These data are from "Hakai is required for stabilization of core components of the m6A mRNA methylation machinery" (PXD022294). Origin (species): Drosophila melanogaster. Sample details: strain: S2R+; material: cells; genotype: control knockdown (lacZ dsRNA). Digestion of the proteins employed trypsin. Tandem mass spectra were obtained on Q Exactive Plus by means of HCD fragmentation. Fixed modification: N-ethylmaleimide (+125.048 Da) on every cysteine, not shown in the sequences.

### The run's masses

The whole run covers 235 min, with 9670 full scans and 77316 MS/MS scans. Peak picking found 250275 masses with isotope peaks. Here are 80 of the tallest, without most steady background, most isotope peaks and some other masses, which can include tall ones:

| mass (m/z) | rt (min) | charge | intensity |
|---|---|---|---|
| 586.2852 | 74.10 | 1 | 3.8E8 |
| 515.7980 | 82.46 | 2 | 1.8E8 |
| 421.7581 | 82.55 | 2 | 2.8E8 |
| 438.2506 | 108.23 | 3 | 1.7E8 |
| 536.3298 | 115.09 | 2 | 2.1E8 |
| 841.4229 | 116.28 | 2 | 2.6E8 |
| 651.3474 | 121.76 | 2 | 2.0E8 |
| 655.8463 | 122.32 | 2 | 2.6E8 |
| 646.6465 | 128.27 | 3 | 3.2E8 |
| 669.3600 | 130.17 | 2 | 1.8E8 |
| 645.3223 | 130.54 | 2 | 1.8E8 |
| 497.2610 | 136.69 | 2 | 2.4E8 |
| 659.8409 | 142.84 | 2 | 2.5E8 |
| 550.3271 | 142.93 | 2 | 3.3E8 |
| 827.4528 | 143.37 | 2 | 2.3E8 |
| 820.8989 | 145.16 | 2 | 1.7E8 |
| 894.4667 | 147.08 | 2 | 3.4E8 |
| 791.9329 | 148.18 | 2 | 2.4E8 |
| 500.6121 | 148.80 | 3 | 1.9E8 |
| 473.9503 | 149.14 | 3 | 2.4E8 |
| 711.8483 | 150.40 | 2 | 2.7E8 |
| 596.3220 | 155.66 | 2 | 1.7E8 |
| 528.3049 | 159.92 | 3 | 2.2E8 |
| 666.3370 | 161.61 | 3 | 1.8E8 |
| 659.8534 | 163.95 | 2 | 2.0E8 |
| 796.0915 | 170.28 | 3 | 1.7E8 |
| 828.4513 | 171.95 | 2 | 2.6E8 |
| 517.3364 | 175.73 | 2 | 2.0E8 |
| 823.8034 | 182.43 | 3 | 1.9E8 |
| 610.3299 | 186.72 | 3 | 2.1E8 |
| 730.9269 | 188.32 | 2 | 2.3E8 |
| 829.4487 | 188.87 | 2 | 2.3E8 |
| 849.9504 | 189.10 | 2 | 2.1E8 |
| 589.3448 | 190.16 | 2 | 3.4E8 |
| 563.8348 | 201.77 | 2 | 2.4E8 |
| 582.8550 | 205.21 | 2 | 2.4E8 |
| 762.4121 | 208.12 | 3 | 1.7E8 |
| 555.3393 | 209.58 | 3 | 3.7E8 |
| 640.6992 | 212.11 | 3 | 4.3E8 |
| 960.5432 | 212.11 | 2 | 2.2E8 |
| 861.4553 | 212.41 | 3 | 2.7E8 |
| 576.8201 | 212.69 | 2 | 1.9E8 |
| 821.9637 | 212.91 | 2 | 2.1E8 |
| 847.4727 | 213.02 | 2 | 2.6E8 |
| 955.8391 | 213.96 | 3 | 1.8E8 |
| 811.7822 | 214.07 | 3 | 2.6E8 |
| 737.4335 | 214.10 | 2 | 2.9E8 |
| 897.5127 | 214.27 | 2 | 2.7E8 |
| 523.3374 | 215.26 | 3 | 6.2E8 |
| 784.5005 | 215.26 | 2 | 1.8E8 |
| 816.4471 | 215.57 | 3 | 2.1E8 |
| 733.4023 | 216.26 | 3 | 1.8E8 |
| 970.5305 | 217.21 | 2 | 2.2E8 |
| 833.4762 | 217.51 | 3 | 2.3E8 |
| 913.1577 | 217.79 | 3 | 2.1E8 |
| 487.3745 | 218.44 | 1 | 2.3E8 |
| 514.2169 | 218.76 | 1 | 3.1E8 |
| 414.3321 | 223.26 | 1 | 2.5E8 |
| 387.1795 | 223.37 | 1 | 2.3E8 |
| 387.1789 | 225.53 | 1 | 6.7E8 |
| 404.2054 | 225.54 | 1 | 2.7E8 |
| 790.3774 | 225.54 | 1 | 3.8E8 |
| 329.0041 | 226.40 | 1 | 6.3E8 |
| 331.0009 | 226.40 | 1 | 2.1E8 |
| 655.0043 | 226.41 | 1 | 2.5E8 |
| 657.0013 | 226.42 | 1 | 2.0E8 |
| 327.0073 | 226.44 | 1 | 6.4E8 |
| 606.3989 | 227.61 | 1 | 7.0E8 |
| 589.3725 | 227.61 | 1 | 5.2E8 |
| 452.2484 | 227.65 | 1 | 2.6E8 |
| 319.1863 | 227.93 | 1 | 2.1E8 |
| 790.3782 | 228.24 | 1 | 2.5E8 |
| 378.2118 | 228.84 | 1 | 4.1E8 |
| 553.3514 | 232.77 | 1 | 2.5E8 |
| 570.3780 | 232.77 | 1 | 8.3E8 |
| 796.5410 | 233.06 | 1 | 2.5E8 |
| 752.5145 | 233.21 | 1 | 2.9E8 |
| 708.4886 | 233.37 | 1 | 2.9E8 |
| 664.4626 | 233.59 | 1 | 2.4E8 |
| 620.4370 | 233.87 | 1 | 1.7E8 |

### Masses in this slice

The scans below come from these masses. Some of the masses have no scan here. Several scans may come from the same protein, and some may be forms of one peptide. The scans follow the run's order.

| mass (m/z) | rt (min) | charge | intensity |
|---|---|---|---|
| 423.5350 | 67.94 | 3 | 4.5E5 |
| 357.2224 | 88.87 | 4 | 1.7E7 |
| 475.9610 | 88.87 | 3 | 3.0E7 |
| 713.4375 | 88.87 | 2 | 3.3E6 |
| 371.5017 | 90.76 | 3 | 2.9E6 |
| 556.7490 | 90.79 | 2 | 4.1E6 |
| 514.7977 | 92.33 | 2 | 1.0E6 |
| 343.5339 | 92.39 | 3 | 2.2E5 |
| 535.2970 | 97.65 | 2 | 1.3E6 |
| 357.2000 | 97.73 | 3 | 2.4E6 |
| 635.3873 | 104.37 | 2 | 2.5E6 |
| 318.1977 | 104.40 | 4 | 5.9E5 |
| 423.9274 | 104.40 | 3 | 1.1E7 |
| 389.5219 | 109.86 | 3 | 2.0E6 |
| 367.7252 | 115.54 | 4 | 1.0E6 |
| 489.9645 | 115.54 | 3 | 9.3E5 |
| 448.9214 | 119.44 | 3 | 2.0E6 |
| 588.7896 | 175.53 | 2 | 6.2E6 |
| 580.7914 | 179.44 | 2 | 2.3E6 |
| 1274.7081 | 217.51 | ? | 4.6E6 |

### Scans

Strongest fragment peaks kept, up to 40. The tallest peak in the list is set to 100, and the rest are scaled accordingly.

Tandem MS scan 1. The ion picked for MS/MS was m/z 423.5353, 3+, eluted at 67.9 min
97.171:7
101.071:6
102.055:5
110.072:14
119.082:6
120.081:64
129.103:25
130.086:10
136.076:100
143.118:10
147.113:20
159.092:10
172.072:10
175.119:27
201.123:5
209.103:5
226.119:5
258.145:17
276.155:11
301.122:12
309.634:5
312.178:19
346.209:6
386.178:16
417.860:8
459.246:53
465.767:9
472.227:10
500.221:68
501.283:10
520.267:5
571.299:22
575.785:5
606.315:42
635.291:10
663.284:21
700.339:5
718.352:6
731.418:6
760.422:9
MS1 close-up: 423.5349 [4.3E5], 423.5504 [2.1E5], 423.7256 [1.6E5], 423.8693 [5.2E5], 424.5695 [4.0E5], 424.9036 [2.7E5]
ID: RDNNYFFHR
Reliability: near certain, 99%
Source protein: Glucosidase II subunit alpha (GCS2alpha, Q7KMM4)
What each peak is: 136.076 = immonium Y, 500.221 = b4+, 120.081 = immonium F, 459.246 = y3+, 606.315 = y4+, 175.119 = y1+, 663.284 = b5+, 312.178 = y2+, 386.178 = b3+, 110.072 = immonium H, 472.227 = a4+, 635.291 = a5+, 417.860 = parent-NH3+++

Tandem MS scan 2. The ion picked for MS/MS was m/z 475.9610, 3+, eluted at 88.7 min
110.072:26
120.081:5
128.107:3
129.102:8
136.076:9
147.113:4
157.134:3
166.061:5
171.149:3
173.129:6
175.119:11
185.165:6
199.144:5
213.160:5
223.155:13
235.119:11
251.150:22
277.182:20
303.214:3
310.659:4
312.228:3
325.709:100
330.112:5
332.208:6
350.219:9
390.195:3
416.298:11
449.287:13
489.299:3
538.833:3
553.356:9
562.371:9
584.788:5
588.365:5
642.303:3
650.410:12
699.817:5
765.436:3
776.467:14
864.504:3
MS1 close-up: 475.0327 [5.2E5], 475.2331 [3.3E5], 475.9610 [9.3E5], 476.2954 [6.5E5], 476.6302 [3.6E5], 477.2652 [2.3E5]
ID: HLVVIVDPHIKR
Reliability: near certain, 99%
Source protein: Glucosidase II subunit alpha (GCS2alpha, Q7KMM4)
What each peak is: 325.709 = y5++, 110.072 = immonium H, 251.150 = b2+, 277.182 = y4++, 776.467 = b7+, 223.155 = a2+, 449.287 = b4+, 650.410 = y5+, 175.119 = y1+, 416.298 = y3+, 235.119 = int. PH, 562.371 = b5+, 350.219 = b3+, 553.356 = y4+, 332.208 = b3-H2O+, 185.165 = int. LV-CO, 213.160 = int. LV, 199.144 = int. VV, 588.365 = y10++, 538.833 = y9++, 171.149 = int. VV-CO, 864.504 = y7+, 312.228 = int. LVV, 489.299 = y8++, 303.214 = y2+, 765.436 = y6+

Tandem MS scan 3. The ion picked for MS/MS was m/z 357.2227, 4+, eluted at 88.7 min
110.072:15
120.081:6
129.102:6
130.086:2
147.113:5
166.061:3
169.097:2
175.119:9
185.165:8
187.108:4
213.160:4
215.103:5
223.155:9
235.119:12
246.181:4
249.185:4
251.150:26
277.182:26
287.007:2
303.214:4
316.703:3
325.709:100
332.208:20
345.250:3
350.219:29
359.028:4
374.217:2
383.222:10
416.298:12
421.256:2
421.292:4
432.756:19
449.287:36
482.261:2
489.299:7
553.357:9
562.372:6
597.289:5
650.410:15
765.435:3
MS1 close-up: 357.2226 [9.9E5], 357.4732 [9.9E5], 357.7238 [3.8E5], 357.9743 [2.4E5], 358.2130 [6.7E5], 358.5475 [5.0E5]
Same neutral mass as scan 2, in a different charge state and at about the same time. Recurring here: scan 2's y2+, y3+, y4+, y4++, y5+, y5++, y6+ and y8++.
ID: HLVVIVDPHIKR
Reliability: near certain, 99%
Source protein: Glucosidase II subunit alpha (GCS2alpha, Q7KMM4)
What each peak is: 325.709 = y5++, 449.287 = b4+, 350.219 = b3+, 251.150 = b2+, 277.182 = y4++, 332.208 = b3-H2O+, 432.756 = y7++, 650.410 = y5+, 110.072 = immonium H, 416.298 = y3+, 235.119 = int. PH, 383.222 = y6++, 175.119 = y1+, 553.357 = y4+, 223.155 = a2+, 185.165 = int. LV-CO, 489.299 = y8++, 562.372 = b5+, 215.103 = int. VD, 213.160 = int. LV, 187.108 = int. VD-CO, 303.214 = y2+, 421.292 = a4+, 765.435 = y6+, 374.217 = y6-H2O++

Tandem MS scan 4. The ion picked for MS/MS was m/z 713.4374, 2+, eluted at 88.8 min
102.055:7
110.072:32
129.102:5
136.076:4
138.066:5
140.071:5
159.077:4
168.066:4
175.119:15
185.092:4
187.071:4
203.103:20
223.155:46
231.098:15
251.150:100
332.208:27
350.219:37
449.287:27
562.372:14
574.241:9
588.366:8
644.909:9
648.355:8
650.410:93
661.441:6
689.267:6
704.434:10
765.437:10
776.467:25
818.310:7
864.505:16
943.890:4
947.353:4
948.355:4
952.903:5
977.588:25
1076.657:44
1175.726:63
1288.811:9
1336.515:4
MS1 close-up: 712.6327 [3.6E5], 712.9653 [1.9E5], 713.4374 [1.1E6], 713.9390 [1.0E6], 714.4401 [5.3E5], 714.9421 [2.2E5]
Same neutral mass as scan 2, in a different charge state and at about the same time. The peaks in common include that scan's b4+, b5+, b7+, y1+, y5+, y6+, y7+ and y10++.
ID: HLVVIVDPHIKR
Reliability: near certain, 99%
Source protein: Glucosidase II subunit alpha (GCS2alpha, Q7KMM4)
What each peak is: 251.150 = b2+, 650.410 = y5+, 1175.726 = y10+, 223.155 = a2+, 1076.657 = y9+, 350.219 = b3+, 110.072 = immonium H, 449.287 = b4+, 332.208 = b3-H2O+, 977.588 = y8+, 776.467 = b7+, 864.505 = y7+, 175.119 = y1+, 562.372 = b5+, 704.434 = parent-H2O++, 765.437 = y6+, 1288.811 = y11+, 644.909 = y11++, 588.366 = y10++, 661.441 = b6+
Probably co-isolated: TEGQFHVTTGEEEDCGNR (3+, m/z 711.96): 231.098 = b2+, 574.241 = y4+, 689.267 = y5+, 818.310 = y6+, 947.353 = y7+

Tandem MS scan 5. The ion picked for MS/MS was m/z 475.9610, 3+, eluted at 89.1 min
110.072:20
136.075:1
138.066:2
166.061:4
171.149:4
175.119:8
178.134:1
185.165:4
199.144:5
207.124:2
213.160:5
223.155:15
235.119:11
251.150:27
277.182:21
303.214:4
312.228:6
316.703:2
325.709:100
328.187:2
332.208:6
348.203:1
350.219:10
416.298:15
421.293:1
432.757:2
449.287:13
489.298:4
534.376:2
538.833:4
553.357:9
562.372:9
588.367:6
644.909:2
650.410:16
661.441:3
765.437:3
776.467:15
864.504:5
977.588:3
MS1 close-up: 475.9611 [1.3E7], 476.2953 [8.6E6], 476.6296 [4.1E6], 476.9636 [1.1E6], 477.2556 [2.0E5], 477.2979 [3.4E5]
The same precursor as scan 2 and at about the same time. The peaks in common include that scan's y4++, y5+, y5++, y6+, y7+, y8++, y9++ and y10++.
ID: HLVVIVDPHIKR
Reliability: near certain, 99%
Source protein: Glucosidase II subunit alpha (GCS2alpha, Q7KMM4)
What each peak is: 325.709 = y5++, 251.150 = b2+, 277.182 = y4++, 110.072 = immonium H, 650.410 = y5+, 223.155 = a2+, 416.298 = y3+, 776.467 = b7+, 449.287 = b4+, 235.119 = int. PH, 350.219 = b3+, 553.357 = y4+, 562.372 = b5+, 175.119 = y1+, 332.208 = b3-H2O+, 312.228 = int. LVV, 588.367 = y10++, 213.160 = int. LV, 199.144 = int. VV, 864.504 = y7+, 489.298 = y8++, 185.165 = int. LV-CO, 171.149 = int. VV-CO, 303.214 = y2+, 538.833 = y9++, 765.437 = y6+, 977.588 = y8+, 661.441 = b6+, 534.376 = a5+, 207.124 = int. PH-CO, 328.187 = int. IVD, 644.909 = y11++, 432.757 = y7++, 348.203 = int. PHI, 421.293 = a4+

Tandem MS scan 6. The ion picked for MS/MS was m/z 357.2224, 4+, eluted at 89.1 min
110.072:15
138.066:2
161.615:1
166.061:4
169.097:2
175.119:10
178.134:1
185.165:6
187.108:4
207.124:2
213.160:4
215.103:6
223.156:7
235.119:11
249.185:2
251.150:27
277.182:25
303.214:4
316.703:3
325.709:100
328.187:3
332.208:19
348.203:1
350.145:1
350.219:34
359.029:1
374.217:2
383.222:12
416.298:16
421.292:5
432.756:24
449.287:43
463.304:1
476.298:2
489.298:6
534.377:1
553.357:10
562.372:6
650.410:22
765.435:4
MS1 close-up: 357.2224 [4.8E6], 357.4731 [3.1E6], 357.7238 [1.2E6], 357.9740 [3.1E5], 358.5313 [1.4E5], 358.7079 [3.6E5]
Same neutral mass as scan 4, in a different charge state and at about the same time. Recurring here: scan 4's b2+, b3+, b4+, b5+, y1+, y5+ and y6+.
ID: HLVVIVDPHIKR
Reliability: near certain, 99%
Source protein: Glucosidase II subunit alpha (GCS2alpha, Q7KMM4)
What each peak is: 325.709 = y5++, 449.287 = b4+, 350.219 = b3+, 251.150 = b2+, 277.182 = y4++, 432.756 = y7++, 650.410 = y5+, 332.208 = b3-H2O+, 416.298 = y3+, 110.072 = immonium H, 383.222 = y6++, 235.119 = int. PH, 175.119 = y1+, 553.357 = y4+, 223.156 = a2+, 185.165 = int. LV-CO, 562.372 = b5+, 489.298 = y8++, 215.103 = int. VD, 421.292 = a4+, 187.108 = int. VD-CO, 303.214 = y2+, 213.160 = int. LV, 765.435 = y6+, 328.187 = int. IVD, 207.124 = int. PH-CO, 476.298 = int. PHIK, 374.217 = y6-H2O++, 348.203 = int. PHI, 534.377 = a5+, 350.145 = int. DPH

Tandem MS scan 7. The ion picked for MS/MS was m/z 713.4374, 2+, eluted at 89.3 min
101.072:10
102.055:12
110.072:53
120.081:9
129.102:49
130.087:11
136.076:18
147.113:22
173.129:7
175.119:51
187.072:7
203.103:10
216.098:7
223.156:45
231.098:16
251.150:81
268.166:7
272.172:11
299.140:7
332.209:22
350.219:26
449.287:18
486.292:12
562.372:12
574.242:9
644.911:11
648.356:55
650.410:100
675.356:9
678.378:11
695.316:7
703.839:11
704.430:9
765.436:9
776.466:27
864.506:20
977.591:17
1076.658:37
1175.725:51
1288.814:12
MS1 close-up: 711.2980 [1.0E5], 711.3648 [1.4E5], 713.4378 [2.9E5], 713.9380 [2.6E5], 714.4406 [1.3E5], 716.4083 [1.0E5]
Same precursor as scan 4 and at about the same time. Shared peaks include scan 4's y5+, y6+, y7+, y8+, y9+, y10+, y11+ and y11++.
ID: HLVVIVDPHIKR
Reliability: near certain, 99%
Source protein: Glucosidase II subunit alpha (GCS2alpha, Q7KMM4)
What each peak is: 650.410 = y5+, 251.150 = b2+, 110.072 = immonium H, 175.119 = y1+, 1175.725 = y10+, 223.156 = a2+, 1076.658 = y9+, 776.466 = b7+, 350.219 = b3+, 332.209 = b3-H2O+, 864.506 = y7+, 449.287 = b4+, 977.591 = y8+, 562.372 = b5+, 1288.814 = y11+, 644.911 = y11++, 765.436 = y6+, 704.430 = parent-H2O++

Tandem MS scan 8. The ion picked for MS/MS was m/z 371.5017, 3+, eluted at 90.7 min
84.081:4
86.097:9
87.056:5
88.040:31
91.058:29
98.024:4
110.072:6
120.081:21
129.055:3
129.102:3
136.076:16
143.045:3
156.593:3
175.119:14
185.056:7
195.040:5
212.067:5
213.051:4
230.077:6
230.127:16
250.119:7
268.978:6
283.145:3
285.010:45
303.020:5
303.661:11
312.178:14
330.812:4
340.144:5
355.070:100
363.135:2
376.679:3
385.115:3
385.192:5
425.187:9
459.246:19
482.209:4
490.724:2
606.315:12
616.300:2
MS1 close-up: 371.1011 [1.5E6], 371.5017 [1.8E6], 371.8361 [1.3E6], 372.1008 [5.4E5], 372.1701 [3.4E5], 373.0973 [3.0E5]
Relative to scan 1, this peptide measures about 156.10 Da lighter. Recurring here: scan 1's y1+, y2+, y3+ and y4+. Shifted by that mass: scan 1's b3+ to 230.077 (b2+ here).
ID: DNNYFFHR
Reliability: near certain, 99%
Source protein: Glucosidase II subunit alpha (GCS2alpha, Q7KMM4)
What each peak is: 88.040 = a1+, 120.081 = immonium F, 459.246 = y3+, 230.127 = y3++, 136.076 = immonium Y, 175.119 = y1+, 312.178 = y2+, 606.315 = y4+, 303.661 = y4++, 230.077 = b2+, 110.072 = immonium H, 212.067 = b2-H2O+, 87.056 = immonium N, 385.192 = y5++, 213.051 = b2-NH3+, 156.593 = y2++, 376.679 = y5-NH3++, 490.724 = y7-NH3++

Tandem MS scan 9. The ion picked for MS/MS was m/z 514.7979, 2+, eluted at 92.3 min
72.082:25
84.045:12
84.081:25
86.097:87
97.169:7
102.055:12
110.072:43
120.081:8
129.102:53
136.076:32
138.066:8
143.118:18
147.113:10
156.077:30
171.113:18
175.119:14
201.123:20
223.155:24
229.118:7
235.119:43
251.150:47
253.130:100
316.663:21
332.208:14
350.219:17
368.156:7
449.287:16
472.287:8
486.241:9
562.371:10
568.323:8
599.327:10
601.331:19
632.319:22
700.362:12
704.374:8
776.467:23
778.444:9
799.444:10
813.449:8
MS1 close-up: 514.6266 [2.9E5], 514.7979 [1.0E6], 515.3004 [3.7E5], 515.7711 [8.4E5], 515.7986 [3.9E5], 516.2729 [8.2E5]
Against scan 4, this peptide measures about 397.28 Da lighter. Shared peaks include scan 4's b2+, b3+, b4+, b5+ and b7+. Shifted by that mass: scan 4's y5+ to 253.130 (y2+ here), y6+ to 368.156 (y3+ here), y10+ to 778.444 (y7+ here).
ID: HLVVIVDPH
Reliability: near certain, 99%
Source protein: Glucosidase II subunit alpha (GCS2alpha, Q7KMM4)
What each peak is: 253.130 = y2+, 86.097 = immonium L/I, 251.150 = b2+, 235.119 = y2-H2O+, 110.072 = immonium H, 156.077 = y1+, 72.082 = immonium V, 223.155 = a2+, 776.467 = b7+, 350.219 = b3+, 449.287 = b4+, 332.208 = b3-H2O+, 562.371 = b5+, 778.444 = y7+, 138.066 = y1-H2O+, 368.156 = y3+

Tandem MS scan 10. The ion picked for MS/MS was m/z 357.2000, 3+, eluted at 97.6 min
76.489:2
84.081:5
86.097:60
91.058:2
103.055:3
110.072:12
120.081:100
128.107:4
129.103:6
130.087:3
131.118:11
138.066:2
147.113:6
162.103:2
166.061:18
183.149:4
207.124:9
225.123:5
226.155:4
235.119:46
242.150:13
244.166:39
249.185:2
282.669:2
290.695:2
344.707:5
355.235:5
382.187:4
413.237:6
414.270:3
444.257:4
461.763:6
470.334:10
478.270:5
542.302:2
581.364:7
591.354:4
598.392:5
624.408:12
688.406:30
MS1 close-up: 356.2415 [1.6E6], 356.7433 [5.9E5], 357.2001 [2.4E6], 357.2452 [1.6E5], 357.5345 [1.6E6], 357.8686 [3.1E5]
ID: FPHPLAM(ox)IK
Reliability: near certain, 99%
Source protein: Glucosidase II subunit alpha (GCS2alpha, Q7KMM4)
What each peak is: 120.081 = immonium F, 86.097 = immonium L/I, 235.119 = int. PH, 688.406 = y6+, 624.408 = y6-CH4SO+, 110.072 = immonium H, 207.124 = int. PH-CO, 461.763 = y8++, 413.237 = y7++, 147.113 = y1+, 129.103 = y1-H2O+, 344.707 = y6++, 84.081 = immonium K-NH3, 478.270 = y4+, 382.187 = b3+, 591.354 = y5+, 130.087 = y1-NH3+, 414.270 = y4-CH4SO+, 542.302 = int. PLAM(ox)I

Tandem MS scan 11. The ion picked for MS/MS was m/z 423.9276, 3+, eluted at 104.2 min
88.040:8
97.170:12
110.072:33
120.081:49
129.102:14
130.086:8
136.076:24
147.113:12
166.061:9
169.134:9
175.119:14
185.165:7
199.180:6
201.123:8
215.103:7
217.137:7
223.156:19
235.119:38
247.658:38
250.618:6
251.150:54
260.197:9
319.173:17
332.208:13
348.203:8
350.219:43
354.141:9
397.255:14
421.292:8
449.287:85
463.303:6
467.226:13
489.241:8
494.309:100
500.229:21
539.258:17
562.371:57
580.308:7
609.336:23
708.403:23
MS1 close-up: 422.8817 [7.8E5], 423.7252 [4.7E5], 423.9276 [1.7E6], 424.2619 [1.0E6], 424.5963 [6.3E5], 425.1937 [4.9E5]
Against scan 4, the neutral mass is about 156.10 Da lighter. The peaks in common include that scan's b2+, b3+, b4+ and b5+. Moved by the same mass: scan 4's y5+ to 494.309 (y4+ here), y6+ to 609.336 (y5+ here), y7+ to 708.403 (y6+ here).
ID: HLVVIVDPHIK
Reliability: near certain, 99%
Source protein: Glucosidase II subunit alpha (GCS2alpha, Q7KMM4)
What each peak is: 494.309 = y4+, 449.287 = b4+, 562.371 = b5+, 251.150 = b2+, 350.219 = b3+, 235.119 = int. PH, 247.658 = y4++, 110.072 = immonium H, 708.403 = y6+, 609.336 = y5+, 223.156 = a2+, 129.102 = y1-H2O+, 397.255 = y3+, 332.208 = b3-H2O+, 147.113 = y1+, 260.197 = y2+, 421.292 = a4+, 130.086 = y1-NH3+, 348.203 = int. PHI, 88.040 = immonium D, 215.103 = int. VD
Probably co-isolated: SHEILFGYGSR (3+, m/z 422.55): 175.119 = y1+, 319.173 = y3+, 354.141 = b3+, 467.226 = b4+, 539.258 = y5+, 580.308 = b5+

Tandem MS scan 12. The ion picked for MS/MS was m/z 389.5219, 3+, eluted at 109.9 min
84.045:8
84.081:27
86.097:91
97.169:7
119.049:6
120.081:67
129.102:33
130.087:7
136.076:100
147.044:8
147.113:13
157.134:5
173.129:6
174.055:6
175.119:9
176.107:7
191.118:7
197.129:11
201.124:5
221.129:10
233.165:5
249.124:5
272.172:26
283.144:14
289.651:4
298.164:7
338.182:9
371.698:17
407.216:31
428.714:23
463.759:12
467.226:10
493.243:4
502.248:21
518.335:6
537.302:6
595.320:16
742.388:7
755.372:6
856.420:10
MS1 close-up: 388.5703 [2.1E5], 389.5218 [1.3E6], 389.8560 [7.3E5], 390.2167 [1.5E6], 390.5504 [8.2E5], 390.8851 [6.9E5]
ID: YFTW(diox)DKFK
Reliability: very likely, 90%
Source protein: Glucosidase II subunit alpha (GCS2alpha, Q7KMM4)
What each peak is: 136.076 = immonium Y, 120.081 = immonium F, 129.102 = y1-H2O+, 84.081 = immonium K-NH3, 428.714 = y6++, 502.248 = y7++, 283.144 = a2+, 147.113 = y1+, 221.129 = int. FT-CO, 856.420 = y6+, 130.087 = y1-NH3+, 537.302 = y4+, 755.372 = y5+, 249.124 = int. FT, 493.243 = y7-H2O++

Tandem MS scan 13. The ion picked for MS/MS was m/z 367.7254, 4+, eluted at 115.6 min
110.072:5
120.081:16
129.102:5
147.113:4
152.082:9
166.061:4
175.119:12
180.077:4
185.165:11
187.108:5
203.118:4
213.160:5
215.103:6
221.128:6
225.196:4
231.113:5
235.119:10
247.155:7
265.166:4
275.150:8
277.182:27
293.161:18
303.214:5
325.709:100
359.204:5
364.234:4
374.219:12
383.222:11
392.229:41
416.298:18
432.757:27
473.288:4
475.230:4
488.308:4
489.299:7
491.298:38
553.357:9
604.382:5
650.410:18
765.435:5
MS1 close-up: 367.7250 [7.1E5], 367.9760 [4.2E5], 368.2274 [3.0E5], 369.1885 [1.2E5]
Compared with scan 3, this peptide measures about 42.01 Da heavier. Recurring here: scan 3's y4+, y4++, y5+, y5++, y6+, y6++, y7++ and y8++. Shifted by that mass: that scan's b2+ to 293.161, b3+ to 392.229, b4+ to 491.298, b5+ to 604.382.
ID: (ac)-HLVVIVDPHIKR
Reliability: very likely, 85%
Source protein: Glucosidase II subunit alpha (GCS2alpha, Q7KMM4)
What each peak is: 325.709 = y5++, 392.229 = b3+, 491.298 = b4+, 432.757 = y7++, 277.182 = y4++, 293.161 = b2+, 650.410 = y5+, 416.298 = y3+, 175.119 = y1+, 374.219 = b3-H2O+, 185.165 = int. LV-CO, 383.222 = y6++, 235.119 = int. PH, 553.357 = y4+, 152.082 = a1+, 275.150 = b2-H2O+, 489.299 = y8++, 215.103 = int. VD, 110.072 = immonium H, 765.435 = y6+, 213.160 = int. LV, 604.382 = b5+, 303.214 = y2+, 187.108 = int. VD-CO, 265.166 = a2+, 473.288 = b4-H2O+, 364.234 = a3+, 180.077 = b1+

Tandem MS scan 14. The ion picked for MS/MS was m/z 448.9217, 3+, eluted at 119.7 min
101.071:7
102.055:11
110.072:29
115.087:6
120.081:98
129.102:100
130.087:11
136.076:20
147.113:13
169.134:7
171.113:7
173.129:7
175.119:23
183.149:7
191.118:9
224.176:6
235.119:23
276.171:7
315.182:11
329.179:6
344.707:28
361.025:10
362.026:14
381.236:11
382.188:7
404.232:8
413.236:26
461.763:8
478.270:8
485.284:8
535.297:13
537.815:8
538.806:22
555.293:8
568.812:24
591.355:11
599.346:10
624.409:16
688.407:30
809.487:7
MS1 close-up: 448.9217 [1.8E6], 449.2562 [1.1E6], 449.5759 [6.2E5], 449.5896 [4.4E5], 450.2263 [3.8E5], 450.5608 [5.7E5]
Compared with scan 10, the neutral mass is about 275.17 Da heavier. Shared peaks include that scan's y1+, y4+, y5+, y6+, y6++, y7++ and y8++.
ID: FKFPHPLAM(ox)IK
Reliability: near certain, 99%
Source protein: Glucosidase II subunit alpha (GCS2alpha, Q7KMM4)
What each peak is: 129.102 = y1-H2O+, 120.081 = immonium F, 688.407 = y6+, 110.072 = immonium H, 344.707 = y6++, 413.236 = y7++, 235.119 = int. PH, 624.409 = y6-CH4SO+, 147.113 = y1+, 535.297 = y9++, 130.087 = y1-NH3+, 381.236 = y7-CH4SO++, 591.355 = y5+, 599.346 = y10++, 461.763 = y8++, 478.270 = y4+, 276.171 = b2+, 382.188 = int. FPH, 329.179 = b5++

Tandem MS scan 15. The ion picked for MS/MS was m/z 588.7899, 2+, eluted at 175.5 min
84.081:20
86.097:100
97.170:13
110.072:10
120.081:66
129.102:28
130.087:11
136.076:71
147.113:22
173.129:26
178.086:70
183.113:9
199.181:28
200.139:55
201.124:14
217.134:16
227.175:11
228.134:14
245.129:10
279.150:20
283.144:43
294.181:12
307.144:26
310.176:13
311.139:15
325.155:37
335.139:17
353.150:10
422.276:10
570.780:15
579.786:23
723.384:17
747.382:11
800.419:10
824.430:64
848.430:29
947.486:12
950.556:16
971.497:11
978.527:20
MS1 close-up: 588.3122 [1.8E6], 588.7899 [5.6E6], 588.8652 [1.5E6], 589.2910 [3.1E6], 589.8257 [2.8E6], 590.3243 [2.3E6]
ID: (ac)-YFTWDKFK
Reliability: likely, 80%
Source protein: Glucosidase II subunit alpha (GCS2alpha, Q7KMM4), if the peptide is right
What each peak is: 136.076 = immonium Y, 178.086 = a1+, 120.081 = immonium F, 824.430 = y6+, 325.155 = a2+, 129.102 = y1-H2O+, 579.786 = parent-H2O++, 147.113 = y1+, 84.081 = immonium K-NH3, 335.139 = b2-H2O+, 723.384 = y5+, 294.181 = y2+, 971.497 = y7+, 130.087 = y1-NH3+, 353.150 = b2+, 422.276 = y3+

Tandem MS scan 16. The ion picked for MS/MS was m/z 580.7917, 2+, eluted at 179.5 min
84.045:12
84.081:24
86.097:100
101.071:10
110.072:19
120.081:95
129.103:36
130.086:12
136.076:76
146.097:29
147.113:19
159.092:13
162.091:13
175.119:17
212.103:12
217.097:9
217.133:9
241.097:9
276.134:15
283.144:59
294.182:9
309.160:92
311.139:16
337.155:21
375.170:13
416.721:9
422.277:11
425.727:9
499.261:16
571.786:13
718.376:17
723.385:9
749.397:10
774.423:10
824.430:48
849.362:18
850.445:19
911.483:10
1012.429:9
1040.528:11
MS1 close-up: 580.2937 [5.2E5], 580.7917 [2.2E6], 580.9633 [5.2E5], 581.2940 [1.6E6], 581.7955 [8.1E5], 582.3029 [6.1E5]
ID: unassigned

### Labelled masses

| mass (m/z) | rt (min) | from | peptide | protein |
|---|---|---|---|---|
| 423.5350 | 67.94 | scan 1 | RDNNYFFHR | GCS2alpha |
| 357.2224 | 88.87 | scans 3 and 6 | HLVVIVDPHIKR | GCS2alpha |
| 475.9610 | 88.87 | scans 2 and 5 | HLVVIVDPHIKR | GCS2alpha |
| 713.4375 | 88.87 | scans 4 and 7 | HLVVIVDPHIKR | GCS2alpha |
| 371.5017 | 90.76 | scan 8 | DNNYFFHR | GCS2alpha |
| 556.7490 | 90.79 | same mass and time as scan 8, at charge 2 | DNNYFFHR | GCS2alpha |
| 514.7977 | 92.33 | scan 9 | HLVVIVDPH | GCS2alpha |
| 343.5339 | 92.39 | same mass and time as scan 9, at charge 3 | HLVVIVDPH | GCS2alpha |
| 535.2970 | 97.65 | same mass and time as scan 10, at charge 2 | FPHPLAM(ox)IK | GCS2alpha |
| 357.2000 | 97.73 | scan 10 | FPHPLAM(ox)IK | GCS2alpha |
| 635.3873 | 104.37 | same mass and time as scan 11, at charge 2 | HLVVIVDPHIK | GCS2alpha |
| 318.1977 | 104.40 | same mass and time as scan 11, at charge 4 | HLVVIVDPHIK | GCS2alpha |
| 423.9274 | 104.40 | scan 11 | HLVVIVDPHIK | GCS2alpha |
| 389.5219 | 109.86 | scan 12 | YFTW(diox)DKFK | GCS2alpha |
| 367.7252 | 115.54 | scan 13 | (ac)-HLVVIVDPHIKR | GCS2alpha |
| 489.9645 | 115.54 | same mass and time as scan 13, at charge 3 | (ac)-HLVVIVDPHIKR | GCS2alpha |
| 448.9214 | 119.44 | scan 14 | FKFPHPLAM(ox)IK | GCS2alpha |
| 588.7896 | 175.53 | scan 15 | (ac)-YFTWDKFK (uncertain) | GCS2alpha, if the peptide is right |
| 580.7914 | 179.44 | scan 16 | unknown | - |
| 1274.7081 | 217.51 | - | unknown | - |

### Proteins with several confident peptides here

- Scans 1, 2, 3, 4, 5, 6, 7, 8, 9, 10, 11, 12, 13 and 14: 8 peptides of Glucosidase II subunit alpha (GCS2alpha, Q7KMM4). These scans cover residues 416-432 and 440-459 of its 924 residues. Scan 15 may belong here too.